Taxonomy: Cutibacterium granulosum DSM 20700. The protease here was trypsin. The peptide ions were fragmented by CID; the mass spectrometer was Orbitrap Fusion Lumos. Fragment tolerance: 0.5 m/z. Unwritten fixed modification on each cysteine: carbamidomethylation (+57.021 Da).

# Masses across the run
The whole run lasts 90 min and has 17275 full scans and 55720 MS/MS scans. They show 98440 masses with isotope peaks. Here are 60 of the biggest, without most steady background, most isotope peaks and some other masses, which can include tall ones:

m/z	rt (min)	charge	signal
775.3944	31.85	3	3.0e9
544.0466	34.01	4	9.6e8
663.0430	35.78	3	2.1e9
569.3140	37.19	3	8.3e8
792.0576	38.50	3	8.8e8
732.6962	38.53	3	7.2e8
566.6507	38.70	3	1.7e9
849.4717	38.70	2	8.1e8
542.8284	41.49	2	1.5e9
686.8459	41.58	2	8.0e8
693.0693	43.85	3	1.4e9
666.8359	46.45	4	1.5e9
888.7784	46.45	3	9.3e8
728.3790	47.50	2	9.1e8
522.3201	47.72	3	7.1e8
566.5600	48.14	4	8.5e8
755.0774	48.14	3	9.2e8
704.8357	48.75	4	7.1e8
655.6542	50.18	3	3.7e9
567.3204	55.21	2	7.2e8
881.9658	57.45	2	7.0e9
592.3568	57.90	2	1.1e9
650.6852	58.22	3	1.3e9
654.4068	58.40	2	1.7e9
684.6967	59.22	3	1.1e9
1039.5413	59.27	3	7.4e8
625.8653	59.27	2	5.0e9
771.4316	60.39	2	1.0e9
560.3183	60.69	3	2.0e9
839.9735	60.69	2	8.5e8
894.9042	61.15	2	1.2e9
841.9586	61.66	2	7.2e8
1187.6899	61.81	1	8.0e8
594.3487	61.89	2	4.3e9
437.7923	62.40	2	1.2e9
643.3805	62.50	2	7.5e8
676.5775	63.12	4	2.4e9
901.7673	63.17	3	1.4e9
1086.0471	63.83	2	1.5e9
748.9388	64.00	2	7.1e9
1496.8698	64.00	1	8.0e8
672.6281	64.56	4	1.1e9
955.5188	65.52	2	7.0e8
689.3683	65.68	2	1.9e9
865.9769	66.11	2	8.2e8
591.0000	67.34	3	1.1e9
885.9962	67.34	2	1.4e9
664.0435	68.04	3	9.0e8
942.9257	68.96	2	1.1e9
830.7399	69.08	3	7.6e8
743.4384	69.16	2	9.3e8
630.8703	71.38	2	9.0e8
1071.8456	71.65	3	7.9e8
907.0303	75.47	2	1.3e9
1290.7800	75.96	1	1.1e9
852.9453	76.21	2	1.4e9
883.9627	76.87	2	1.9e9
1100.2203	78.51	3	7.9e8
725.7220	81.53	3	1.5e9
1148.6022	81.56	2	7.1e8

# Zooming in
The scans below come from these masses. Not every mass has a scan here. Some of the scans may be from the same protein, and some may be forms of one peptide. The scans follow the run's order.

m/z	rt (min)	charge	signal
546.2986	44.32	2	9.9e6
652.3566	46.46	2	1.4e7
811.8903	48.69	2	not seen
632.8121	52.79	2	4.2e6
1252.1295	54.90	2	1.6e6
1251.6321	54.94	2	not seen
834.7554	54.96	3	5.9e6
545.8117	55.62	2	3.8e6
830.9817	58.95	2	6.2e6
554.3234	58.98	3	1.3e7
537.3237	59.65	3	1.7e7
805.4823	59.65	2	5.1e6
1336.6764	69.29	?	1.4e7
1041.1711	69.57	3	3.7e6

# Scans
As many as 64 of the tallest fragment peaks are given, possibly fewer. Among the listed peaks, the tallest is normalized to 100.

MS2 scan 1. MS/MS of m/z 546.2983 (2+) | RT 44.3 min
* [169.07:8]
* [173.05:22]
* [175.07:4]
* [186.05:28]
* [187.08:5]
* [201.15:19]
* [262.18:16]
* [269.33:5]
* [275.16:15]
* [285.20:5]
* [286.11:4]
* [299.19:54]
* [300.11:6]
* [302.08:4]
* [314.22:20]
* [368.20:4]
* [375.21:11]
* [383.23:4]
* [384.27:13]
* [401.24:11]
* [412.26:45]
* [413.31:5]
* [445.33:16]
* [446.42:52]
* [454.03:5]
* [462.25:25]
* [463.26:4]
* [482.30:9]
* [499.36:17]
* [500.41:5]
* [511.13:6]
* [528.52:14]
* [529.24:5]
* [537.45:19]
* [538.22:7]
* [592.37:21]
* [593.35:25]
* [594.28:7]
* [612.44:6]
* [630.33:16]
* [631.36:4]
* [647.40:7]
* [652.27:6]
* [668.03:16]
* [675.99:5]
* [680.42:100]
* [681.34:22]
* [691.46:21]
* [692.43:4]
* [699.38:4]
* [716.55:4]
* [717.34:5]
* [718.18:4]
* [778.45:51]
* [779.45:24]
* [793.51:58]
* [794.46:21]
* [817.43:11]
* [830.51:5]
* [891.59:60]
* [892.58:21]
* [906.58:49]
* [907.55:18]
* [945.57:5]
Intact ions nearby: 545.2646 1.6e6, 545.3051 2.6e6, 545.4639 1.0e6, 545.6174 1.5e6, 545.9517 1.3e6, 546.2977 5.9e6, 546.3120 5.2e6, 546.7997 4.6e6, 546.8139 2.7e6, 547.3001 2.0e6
Peak identities:
* 175.07 = y1 +R
* 262.18 = y2 +S
* 375.21 = y3 +L
* 462.25 = y4 +S
* 593.35 = y5 +M
* 680.42 = y6 +S
* 793.51 = y7 +I
* 906.58 = y8 +L
* 186.05 = b2 +GQ
* 299.19 = b3 +L
* 412.26 = b4 +I
* 499.36 = b5 +S
* 630.33 = b6 +M
* 717.34 = b7 +S
* 830.51 = b8 +L
* 169.07 = b2-NH3
* 482.30 = b5-NH3
* 612.44 = b6-H2O
* 699.38 = b7-H2O
* 384.27 = a4
* 537.45 = parent-H2O^2
* 413.31 = b4 isotope
* 463.26 = y4 isotope
* 500.41 = b5 isotope
* 594.28 = y5 isotope
* 631.36 = b6 isotope
* 681.34 = y6 isotope
* 794.46 = y7 isotope
* 907.55 = y8 isotope
Rank 1: GQLISMSLSR, secure, 99%
Protein: Methyltransferase (H641_05016, U1EYV5)

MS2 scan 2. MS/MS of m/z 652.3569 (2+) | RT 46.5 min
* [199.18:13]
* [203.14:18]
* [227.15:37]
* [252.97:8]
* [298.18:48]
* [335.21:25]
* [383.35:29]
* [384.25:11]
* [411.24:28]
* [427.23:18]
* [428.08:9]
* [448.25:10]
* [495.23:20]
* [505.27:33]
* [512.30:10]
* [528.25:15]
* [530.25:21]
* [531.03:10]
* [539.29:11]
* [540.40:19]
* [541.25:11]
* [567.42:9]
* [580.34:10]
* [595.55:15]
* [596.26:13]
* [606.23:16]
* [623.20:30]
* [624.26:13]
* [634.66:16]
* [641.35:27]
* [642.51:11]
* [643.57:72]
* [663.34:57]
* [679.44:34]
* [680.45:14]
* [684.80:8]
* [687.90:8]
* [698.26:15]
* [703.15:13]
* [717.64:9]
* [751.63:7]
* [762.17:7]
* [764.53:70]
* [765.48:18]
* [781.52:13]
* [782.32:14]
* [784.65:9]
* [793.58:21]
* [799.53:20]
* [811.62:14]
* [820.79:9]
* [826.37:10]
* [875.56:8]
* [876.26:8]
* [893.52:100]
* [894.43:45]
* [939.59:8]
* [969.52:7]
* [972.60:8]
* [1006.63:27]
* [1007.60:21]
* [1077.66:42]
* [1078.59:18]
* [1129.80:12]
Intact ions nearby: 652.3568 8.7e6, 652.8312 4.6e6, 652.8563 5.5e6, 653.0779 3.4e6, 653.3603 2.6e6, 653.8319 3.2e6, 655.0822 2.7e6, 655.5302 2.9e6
Peak identities:
* 335.21 = y2 +CR
* 448.25 = y3 +L
* 505.27 = y4 +G
* 606.23 = y5 +T
* 663.34 = y6 +G
* 764.53 = y7 +T
* 893.52 = y8 +E
* 1006.63 = y9 +I
* 1077.66 = y10 +A
* 539.29 = y10^2
* 227.15 = b2 +LL
* 298.18 = b3 +A
* 411.24 = b4 +I
* 540.40 = b5 +E
* 641.35 = b6 +T
* 799.53 = b8 +GT
* 969.52 = b10 +GL
* 1129.80 = b11 +C
* 875.56 = y8-H2O
* 876.26 = y8-NH3
* 781.52 = b8-H2O
* 199.18 = a2
* 383.35 = a4
* 512.30 = a5
* 643.57 = parent-H2O^2
* 642.51 = b6 isotope
* 765.48 = y7 isotope
* 894.43 = y8 isotope
* 1007.60 = y9 isotope
* 1078.59 = y10 isotope
Rank 1: LLAIETGTGLCR, secure, 99%
Protein: Methyltransferase (H641_05016, U1EYV5)

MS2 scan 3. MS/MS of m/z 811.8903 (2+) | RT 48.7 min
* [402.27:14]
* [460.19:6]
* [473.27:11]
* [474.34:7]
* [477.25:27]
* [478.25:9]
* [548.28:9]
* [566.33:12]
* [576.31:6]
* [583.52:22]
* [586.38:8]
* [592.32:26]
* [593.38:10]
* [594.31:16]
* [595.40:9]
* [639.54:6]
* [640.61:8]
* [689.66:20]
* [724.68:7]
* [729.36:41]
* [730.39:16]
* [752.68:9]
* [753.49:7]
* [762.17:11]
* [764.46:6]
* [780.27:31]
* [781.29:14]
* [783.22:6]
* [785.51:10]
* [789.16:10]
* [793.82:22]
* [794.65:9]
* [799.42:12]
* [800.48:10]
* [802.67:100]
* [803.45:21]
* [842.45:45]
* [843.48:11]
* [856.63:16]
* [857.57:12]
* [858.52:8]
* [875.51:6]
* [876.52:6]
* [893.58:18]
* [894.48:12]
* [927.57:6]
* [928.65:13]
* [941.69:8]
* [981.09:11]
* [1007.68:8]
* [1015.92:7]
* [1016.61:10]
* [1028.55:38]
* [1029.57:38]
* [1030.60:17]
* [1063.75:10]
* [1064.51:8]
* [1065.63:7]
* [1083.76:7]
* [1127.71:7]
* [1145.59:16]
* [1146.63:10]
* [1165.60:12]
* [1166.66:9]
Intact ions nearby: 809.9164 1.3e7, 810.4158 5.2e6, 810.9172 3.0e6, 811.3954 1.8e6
Peak identities: nothing assigned
Rank 1: not identified

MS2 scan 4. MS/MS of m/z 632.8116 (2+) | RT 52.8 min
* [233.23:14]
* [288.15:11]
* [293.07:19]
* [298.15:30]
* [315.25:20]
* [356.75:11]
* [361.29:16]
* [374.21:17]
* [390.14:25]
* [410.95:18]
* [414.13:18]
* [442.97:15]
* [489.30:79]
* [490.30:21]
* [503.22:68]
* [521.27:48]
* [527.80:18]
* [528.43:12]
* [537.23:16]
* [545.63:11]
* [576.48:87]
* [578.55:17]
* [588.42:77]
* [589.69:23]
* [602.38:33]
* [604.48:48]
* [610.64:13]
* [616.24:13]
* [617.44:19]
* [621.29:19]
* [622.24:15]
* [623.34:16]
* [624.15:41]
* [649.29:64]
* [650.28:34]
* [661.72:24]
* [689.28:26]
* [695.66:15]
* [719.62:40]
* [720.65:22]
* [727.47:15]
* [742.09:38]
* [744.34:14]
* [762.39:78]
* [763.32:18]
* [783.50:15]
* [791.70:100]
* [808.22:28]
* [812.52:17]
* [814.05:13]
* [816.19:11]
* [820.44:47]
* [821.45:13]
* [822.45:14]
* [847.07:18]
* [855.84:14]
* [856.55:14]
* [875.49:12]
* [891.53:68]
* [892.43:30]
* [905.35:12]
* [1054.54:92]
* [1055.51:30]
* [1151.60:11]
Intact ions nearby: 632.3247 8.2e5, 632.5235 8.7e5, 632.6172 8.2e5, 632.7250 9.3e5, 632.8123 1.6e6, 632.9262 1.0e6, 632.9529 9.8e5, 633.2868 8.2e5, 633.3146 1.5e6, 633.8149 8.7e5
Peak identities:
* 361.29 = y2 +WR
* 521.27 = y3 +C
* 649.29 = y4 +Q
* 762.39 = y5 +L
* 891.53 = y6 +E
* 1054.54 = y7 +Y
* 527.80 = y7^2
* 1151.60 = y8 +P
* 576.48 = y8^2
* 374.21 = b3 +LPY
* 616.24 = b5 +EL
* 744.34 = b6 +Q
* 727.47 = b6-NH3
* 503.22 = b4 or y3-H2O
* 624.15 = parent-H2O^2
* 650.28 = y4 isotope
* 763.32 = y5 isotope
* 892.43 = y6 isotope
* 1055.51 = y7 isotope
Rank 1: LPYELQCWR, secure, 99%
Protein: Methyltransferase (H641_05016, U1EYV5)

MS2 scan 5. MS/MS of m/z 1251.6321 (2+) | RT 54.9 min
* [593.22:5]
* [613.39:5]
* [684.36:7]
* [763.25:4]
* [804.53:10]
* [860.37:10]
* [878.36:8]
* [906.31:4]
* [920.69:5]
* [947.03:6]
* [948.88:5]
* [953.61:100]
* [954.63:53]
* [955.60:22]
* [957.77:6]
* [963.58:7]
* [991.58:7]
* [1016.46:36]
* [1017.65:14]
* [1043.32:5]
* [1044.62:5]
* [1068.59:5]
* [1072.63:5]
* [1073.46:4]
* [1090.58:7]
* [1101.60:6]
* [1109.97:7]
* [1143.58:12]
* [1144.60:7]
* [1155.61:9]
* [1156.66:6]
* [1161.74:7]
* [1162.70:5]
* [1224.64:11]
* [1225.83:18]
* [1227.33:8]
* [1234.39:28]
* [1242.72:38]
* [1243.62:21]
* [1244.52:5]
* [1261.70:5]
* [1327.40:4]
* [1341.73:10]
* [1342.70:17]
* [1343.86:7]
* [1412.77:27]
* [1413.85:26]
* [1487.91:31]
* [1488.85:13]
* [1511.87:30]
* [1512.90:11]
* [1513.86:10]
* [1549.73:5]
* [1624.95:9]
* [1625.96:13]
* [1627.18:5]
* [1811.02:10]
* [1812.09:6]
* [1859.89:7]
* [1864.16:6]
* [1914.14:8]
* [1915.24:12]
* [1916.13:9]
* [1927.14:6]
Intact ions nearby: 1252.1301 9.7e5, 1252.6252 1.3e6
Peak identities:
* 613.39 = y5
* 684.36 = y6 +A
* 953.61 = y9 +PAT
* 1068.59 = y10 +D
* 1155.61 = y11 +S
* 1341.73 = y13 +VS
* 1412.77 = y14 +A
* 1511.87 = y15 +V
* 1624.95 = y16 +I
* 1811.02 = y18 +AD
* 878.36 = b8
* 991.58 = b9 +I
* 1090.58 = b10 +V
* 1161.74 = b11 +A
* 1549.73 = b15
* 1224.64 = y12-H2O
* 860.37 = b8-H2O
* 1072.63 = b10-H2O
* 1143.58 = b11-H2O
* 954.63 = y9 isotope
* 1156.66 = y11 isotope
* 1162.70 = b11 isotope
* 1413.85 = y14 isotope
* 1512.90 = y15 isotope
* 1812.09 = y18 isotope
Rank 1: TLAQYDADIVAVSSDPATATVTHR, secure, 99%
Protein: Methyltransferase (H641_05016, U1EYV5)

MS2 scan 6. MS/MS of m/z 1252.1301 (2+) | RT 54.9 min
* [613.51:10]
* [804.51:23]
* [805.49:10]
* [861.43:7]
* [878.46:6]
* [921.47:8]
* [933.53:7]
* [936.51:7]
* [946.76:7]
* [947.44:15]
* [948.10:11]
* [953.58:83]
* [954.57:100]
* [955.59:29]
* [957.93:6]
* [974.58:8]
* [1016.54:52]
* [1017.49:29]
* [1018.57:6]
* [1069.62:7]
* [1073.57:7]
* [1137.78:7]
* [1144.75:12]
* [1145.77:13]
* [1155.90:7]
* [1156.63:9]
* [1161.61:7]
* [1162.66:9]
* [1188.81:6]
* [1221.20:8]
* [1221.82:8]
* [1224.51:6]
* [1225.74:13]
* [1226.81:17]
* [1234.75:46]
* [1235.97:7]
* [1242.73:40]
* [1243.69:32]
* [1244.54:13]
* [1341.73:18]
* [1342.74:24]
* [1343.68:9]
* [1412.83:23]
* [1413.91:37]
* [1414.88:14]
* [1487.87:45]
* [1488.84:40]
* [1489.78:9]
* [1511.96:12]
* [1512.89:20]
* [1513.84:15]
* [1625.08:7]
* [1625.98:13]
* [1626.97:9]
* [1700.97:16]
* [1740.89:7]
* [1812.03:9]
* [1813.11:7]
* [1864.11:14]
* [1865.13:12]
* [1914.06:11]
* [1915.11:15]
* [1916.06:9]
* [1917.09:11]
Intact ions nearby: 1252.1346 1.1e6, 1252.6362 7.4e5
Peak identities:
* 613.51 = y5
* 953.58 = y9
* 1341.73 = y13
* 1412.83 = y14 +A
* 1511.96 = y15 +V
* 1625.08 = y16 +I
* 878.46 = b8
* 1161.61 = b11 +IVA
* 936.51 = y9-NH3
* 1137.78 = y11-H2O
* 1224.51 = y12-H2O
* 1225.74 = y12-NH3
* 954.57 = y19-H2O^2
* 861.43 = b8-NH3
* 974.58 = b9-NH3
* 1073.57 = b10-NH3
* 1700.97 = b17-NH3
* 1144.75 = b11-NH3 or y22^2
Rank 1: TLAQYDADIVAVSSDPATATVTHR isolated at M+1, probable, 85%
Protein: Methyltransferase (H641_05016, U1EYV5)

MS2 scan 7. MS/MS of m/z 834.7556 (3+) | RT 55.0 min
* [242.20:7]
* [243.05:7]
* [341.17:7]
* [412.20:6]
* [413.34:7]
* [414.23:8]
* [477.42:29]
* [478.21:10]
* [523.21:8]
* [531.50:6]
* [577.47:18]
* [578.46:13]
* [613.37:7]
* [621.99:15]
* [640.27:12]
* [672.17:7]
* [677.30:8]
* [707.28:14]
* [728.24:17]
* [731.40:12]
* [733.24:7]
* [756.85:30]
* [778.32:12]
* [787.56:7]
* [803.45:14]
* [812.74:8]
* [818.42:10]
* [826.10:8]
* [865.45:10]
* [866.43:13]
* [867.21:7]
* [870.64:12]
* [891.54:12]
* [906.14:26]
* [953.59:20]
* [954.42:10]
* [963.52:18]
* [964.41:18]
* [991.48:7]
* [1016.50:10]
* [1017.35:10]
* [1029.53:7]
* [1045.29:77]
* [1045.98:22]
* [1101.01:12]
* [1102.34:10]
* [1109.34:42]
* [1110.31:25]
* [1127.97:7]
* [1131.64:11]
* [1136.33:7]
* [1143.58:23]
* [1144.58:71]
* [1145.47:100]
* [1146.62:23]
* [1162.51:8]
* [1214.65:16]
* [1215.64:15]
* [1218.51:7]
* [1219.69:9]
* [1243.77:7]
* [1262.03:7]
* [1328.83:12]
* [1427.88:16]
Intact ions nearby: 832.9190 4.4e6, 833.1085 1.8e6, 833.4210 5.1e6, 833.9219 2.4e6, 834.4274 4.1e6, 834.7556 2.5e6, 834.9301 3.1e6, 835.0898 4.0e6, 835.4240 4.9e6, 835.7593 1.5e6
Same neutral mass as scan 5, in a different charge state and at about the same time. The peaks in common include scan 5's b9, y5 and y9.
Peak identities:
* 413.34 = y3 +THR
* 613.37 = y5 +TV
* 953.59 = y9
* 477.42 = y9^2
* 707.28 = y14^2
* 756.85 = y15^2 +V
* 870.64 = y17^2 +DI
* 906.14 = y18^2 +A
* 1045.29 = y20^2 +YD
* 1109.34 = y21^2 +Q
* 1144.58 = y22^2 +A
* 414.23 = b4
* 577.47 = b5 +Y
* 991.48 = b9
* 1045.98 = b21^2
* 1143.58 = b11-H2O
* 621.99 = y12^2 or b12-H2O^2
* 963.52 = y19^2 or a9
* 954.42 = y9 isotope
Rank 1: TLAQYDADIVAVSSDPATATVTHR, secure, 99%
Protein: Methyltransferase (H641_05016, U1EYV5)

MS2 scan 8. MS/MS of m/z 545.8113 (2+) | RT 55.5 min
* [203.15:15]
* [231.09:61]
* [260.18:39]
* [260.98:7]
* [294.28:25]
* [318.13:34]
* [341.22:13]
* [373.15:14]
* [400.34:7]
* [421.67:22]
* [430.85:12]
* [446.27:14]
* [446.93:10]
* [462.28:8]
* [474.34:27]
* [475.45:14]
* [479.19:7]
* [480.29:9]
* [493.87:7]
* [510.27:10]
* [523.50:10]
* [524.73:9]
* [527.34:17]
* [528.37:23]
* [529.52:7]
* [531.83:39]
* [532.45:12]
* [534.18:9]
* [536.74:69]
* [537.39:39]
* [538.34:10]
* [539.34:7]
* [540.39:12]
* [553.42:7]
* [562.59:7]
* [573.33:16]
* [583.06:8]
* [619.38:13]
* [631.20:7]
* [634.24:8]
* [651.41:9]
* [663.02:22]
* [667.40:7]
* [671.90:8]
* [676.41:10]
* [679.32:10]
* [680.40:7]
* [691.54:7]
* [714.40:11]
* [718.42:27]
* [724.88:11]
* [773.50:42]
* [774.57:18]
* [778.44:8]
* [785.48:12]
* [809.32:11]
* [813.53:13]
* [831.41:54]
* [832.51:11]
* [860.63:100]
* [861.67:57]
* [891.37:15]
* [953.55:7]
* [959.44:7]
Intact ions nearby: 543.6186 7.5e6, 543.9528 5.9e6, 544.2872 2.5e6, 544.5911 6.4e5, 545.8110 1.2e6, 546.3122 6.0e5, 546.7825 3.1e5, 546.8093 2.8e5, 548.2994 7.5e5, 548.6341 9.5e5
Peak identities:
* 260.18 = y2 +KI
* 373.15 = y3 +I
* 619.38 = y5 +FV
* 676.41 = y6 +G
* 773.50 = y7 +P
* 860.63 = y8 +S
* 430.85 = y8^2
* 231.09 = b2 +TE
* 318.13 = b3 +S
* 718.42 = b7
* 831.41 = b8 +I
* 959.44 = b9 +K
* 480.29 = b9^2
* 203.15 = a2
* 536.74 = parent-H2O^2
* 774.57 = y7 isotope
* 832.51 = b8 isotope
* 861.67 = y8 isotope
Rank 1: TESPGFVIKI, secure, 99%
Protein: Methyltransferase (H641_05016, U1EYV5)

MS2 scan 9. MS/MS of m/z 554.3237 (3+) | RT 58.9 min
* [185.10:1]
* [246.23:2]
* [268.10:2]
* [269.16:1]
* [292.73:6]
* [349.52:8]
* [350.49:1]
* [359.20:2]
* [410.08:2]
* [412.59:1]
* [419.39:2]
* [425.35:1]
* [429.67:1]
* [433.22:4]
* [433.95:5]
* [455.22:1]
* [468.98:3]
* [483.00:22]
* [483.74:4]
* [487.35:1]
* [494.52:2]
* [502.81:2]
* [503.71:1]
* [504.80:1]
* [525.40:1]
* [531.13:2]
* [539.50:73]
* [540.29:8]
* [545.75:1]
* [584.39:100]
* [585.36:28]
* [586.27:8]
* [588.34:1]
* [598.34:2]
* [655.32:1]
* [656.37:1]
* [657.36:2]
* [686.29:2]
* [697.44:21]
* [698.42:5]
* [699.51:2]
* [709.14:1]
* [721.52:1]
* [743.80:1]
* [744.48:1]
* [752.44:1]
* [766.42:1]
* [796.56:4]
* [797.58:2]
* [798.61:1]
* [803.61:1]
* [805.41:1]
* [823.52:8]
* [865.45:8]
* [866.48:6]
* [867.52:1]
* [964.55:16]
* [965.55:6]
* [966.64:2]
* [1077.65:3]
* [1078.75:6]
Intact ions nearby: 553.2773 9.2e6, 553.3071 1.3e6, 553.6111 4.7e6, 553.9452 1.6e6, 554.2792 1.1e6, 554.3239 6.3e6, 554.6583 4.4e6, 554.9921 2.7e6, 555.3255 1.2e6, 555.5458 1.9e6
Peak identities:
* 584.39 = y5
* 292.73 = y5^2
* 697.44 = y6 +L
* 796.56 = y7 +V
* 483.74 = y9^2 +GL
* 865.45 = b8
* 433.22 = b8^2
* 964.55 = b9 +V
* 483.00 = b9^2
* 1077.65 = b10 +L
* 539.50 = b10^2
* 585.36 = y5 isotope
* 698.42 = y6 isotope
* 797.58 = y7 isotope
* 965.55 = b9 isotope
Rank 1: FHELAPGLVLPQIAR, secure, 99%
Protein: Methyltransferase (H641_05016, U1EYV5)

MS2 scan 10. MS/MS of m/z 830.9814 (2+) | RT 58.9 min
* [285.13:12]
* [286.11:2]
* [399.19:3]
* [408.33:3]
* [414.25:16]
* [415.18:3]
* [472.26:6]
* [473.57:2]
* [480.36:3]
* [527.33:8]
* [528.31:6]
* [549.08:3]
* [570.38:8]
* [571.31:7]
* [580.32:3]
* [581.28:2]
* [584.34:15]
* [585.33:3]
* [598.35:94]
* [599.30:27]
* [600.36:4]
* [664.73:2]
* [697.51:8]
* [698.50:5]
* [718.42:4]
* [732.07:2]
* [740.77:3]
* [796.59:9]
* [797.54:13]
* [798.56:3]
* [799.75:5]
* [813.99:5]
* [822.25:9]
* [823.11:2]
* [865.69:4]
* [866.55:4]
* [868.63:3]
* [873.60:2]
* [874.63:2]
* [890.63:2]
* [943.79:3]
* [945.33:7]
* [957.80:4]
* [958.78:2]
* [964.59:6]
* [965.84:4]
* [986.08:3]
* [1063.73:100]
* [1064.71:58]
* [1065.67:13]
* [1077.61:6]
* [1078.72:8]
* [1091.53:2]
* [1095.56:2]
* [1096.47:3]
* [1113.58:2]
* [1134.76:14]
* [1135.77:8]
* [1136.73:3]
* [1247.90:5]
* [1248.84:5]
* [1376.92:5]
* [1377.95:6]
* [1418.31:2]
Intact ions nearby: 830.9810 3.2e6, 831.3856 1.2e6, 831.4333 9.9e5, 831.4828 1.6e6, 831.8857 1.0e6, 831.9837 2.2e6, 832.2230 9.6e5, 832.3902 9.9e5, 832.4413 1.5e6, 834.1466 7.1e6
The same neutral mass as scan 9, at another charge and at about the same time. Recurring here: scan 9's b9, b10, y5, y6 and y7.
Peak identities:
* 584.34 = y5
* 697.51 = y6 +L
* 796.59 = y7 +V
* 1063.73 = y10 +PGL
* 1134.76 = y11 +A
* 1247.90 = y12 +L
* 1376.92 = y13 +E
* 285.13 = b2 +FH
* 414.25 = b3 +E
* 527.33 = b4 +L
* 598.35 = b5 +A
* 964.59 = b9
* 1077.61 = b10 +L
* 580.32 = b5-H2O
* 570.38 = a5
* 822.25 = parent-H2O^2
* 415.18 = b3 isotope
* 585.33 = y5 isotope
* 599.30 = b5 isotope
* 1064.71 = y10 isotope
* 1135.77 = y11 isotope
Rank 1: FHELAPGLVLPQIAR, secure, 99%
Protein: Methyltransferase (H641_05016, U1EYV5)

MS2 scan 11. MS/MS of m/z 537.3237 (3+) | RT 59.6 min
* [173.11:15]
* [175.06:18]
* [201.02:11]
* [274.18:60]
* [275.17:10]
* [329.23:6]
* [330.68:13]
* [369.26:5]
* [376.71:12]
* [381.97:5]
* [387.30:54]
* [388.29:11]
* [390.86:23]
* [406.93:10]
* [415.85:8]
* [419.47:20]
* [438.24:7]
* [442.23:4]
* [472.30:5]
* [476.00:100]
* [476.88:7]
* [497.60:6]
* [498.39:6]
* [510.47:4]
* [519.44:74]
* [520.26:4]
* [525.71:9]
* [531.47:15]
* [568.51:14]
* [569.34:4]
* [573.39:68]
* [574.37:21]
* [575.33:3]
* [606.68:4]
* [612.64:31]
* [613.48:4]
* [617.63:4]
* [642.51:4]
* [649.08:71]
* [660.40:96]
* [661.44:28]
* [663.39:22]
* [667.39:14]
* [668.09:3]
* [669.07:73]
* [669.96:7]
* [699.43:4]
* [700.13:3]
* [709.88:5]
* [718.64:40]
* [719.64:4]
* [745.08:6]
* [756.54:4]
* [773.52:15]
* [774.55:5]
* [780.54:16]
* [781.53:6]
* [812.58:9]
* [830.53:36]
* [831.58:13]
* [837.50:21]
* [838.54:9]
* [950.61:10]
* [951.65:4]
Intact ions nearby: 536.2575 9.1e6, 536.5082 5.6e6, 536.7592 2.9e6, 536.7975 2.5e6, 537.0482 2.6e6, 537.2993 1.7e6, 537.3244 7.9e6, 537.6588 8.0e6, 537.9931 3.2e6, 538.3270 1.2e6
Peak identities:
* 175.06 = y1 +R
* 274.18 = y2 +V
* 387.30 = y3 +L
* 573.39 = y4 +W
* 660.40 = y5 +S
* 330.68 = y5^2
* 773.52 = y6 +L
* 830.53 = y7 +G
* 415.85 = y7^2
* 472.30 = y8^2 +L
* 699.43 = y13^2
* 667.39 = b7
* 780.54 = b8 +L
* 390.86 = b8^2
* 837.50 = b9 +G
* 419.47 = b9^2
* 950.61 = b10 +L
* 476.00 = b10^2
* 519.44 = b11^2 +S
* 612.64 = b12^2 +W
* 669.07 = b13^2 +L
* 718.64 = b14^2 +V
* 406.93 = y7-H2O^2
* 531.47 = parent-H2O^3
* 388.29 = y3 isotope
* 574.37 = y4 isotope
* 661.44 = y5 isotope
* 774.55 = y6 isotope
* 781.53 = b8 isotope
* 831.58 = y7 isotope
* 838.54 = b9 isotope
* 951.65 = b10 isotope
Rank 1: VLRPGGSLGLSWLVR, secure, 99%
Protein: Methyltransferase (H641_05016, U1EYV5)

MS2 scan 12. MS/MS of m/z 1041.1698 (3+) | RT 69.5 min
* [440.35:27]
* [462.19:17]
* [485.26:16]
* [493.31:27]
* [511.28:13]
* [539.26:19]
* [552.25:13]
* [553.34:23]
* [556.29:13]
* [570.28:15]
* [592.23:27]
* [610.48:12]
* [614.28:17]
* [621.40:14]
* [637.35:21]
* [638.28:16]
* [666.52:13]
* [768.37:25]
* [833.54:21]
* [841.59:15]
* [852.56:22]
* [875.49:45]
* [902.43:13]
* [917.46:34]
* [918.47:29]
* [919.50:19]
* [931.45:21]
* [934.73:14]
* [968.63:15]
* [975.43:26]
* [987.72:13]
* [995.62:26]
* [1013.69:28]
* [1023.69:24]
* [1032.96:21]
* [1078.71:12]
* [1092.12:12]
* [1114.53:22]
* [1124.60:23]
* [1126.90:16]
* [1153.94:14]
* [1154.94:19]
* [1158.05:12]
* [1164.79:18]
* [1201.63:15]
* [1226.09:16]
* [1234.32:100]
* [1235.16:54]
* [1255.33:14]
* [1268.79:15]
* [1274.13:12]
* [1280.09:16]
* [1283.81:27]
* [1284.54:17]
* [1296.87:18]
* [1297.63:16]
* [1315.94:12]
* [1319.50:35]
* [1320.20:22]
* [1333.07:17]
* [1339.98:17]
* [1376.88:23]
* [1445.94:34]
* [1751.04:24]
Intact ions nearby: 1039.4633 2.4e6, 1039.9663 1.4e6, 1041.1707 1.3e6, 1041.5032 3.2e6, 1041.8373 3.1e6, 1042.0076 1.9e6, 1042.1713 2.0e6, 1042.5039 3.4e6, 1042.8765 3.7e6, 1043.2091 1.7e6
Peak identities:
* 440.35 = y3 +HQR
* 553.34 = y4 +I
* 666.52 = y5 +I
* 852.56 = y7 +SV
* 1114.53 = y9 +FD
* 1201.63 = y10 +S
* 931.45 = y16^2
* 975.43 = y17^2 +S
* 1032.96 = y18^2 +D
* 1234.32 = y22^2
* 1283.81 = y23^2 +V
* 1319.50 = y24^2 +A
* 485.26 = b5
* 556.29 = b6 +A
* 1023.69 = y18-H2O^2
* 539.26 = b6-NH3
* 637.35 = b7-H2O
* 995.62 = b20-H2O^2
Rank 1: VDGVNAVCATADSLPFSSESFDSVIIHQR, secure, 99%
Protein: Methyltransferase (H641_05016, U1EYV5)

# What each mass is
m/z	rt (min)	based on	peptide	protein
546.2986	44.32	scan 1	GQLISMSLSR	Methyltransferase (U1EYV5)
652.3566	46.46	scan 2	LLAIETGTGLCR	Methyltransferase (U1EYV5)
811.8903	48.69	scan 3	unlabelled	-
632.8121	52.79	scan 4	LPYELQCWR	Methyltransferase (U1EYV5)
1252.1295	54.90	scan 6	TLAQYDADIVAVSSDPATATVTHR isolated at M+1	Methyltransferase (U1EYV5)
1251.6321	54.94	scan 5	TLAQYDADIVAVSSDPATATVTHR	Methyltransferase (U1EYV5)
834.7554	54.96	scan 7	TLAQYDADIVAVSSDPATATVTHR	Methyltransferase (U1EYV5)
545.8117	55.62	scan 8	TESPGFVIKI	Methyltransferase (U1EYV5)
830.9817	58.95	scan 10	FHELAPGLVLPQIAR	Methyltransferase (U1EYV5)
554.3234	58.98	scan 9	FHELAPGLVLPQIAR	Methyltransferase (U1EYV5)
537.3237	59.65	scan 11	VLRPGGSLGLSWLVR	Methyltransferase (U1EYV5)
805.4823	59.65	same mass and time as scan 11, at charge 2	VLRPGGSLGLSWLVR	Methyltransferase (U1EYV5)
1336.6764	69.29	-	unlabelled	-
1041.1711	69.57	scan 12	VDGVNAVCATADSLPFSSESFDSVIIHQR	Methyltransferase (U1EYV5)

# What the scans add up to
- Scans 1, 2, 4, 5, 6, 7, 8, 9, 10, 11 and 12: 8 peptides of Methyltransferase (H641_05016, U1EYV5). These scans cover residues 48-142, 199-208, 242-250 and 264-273 of its 273 residues.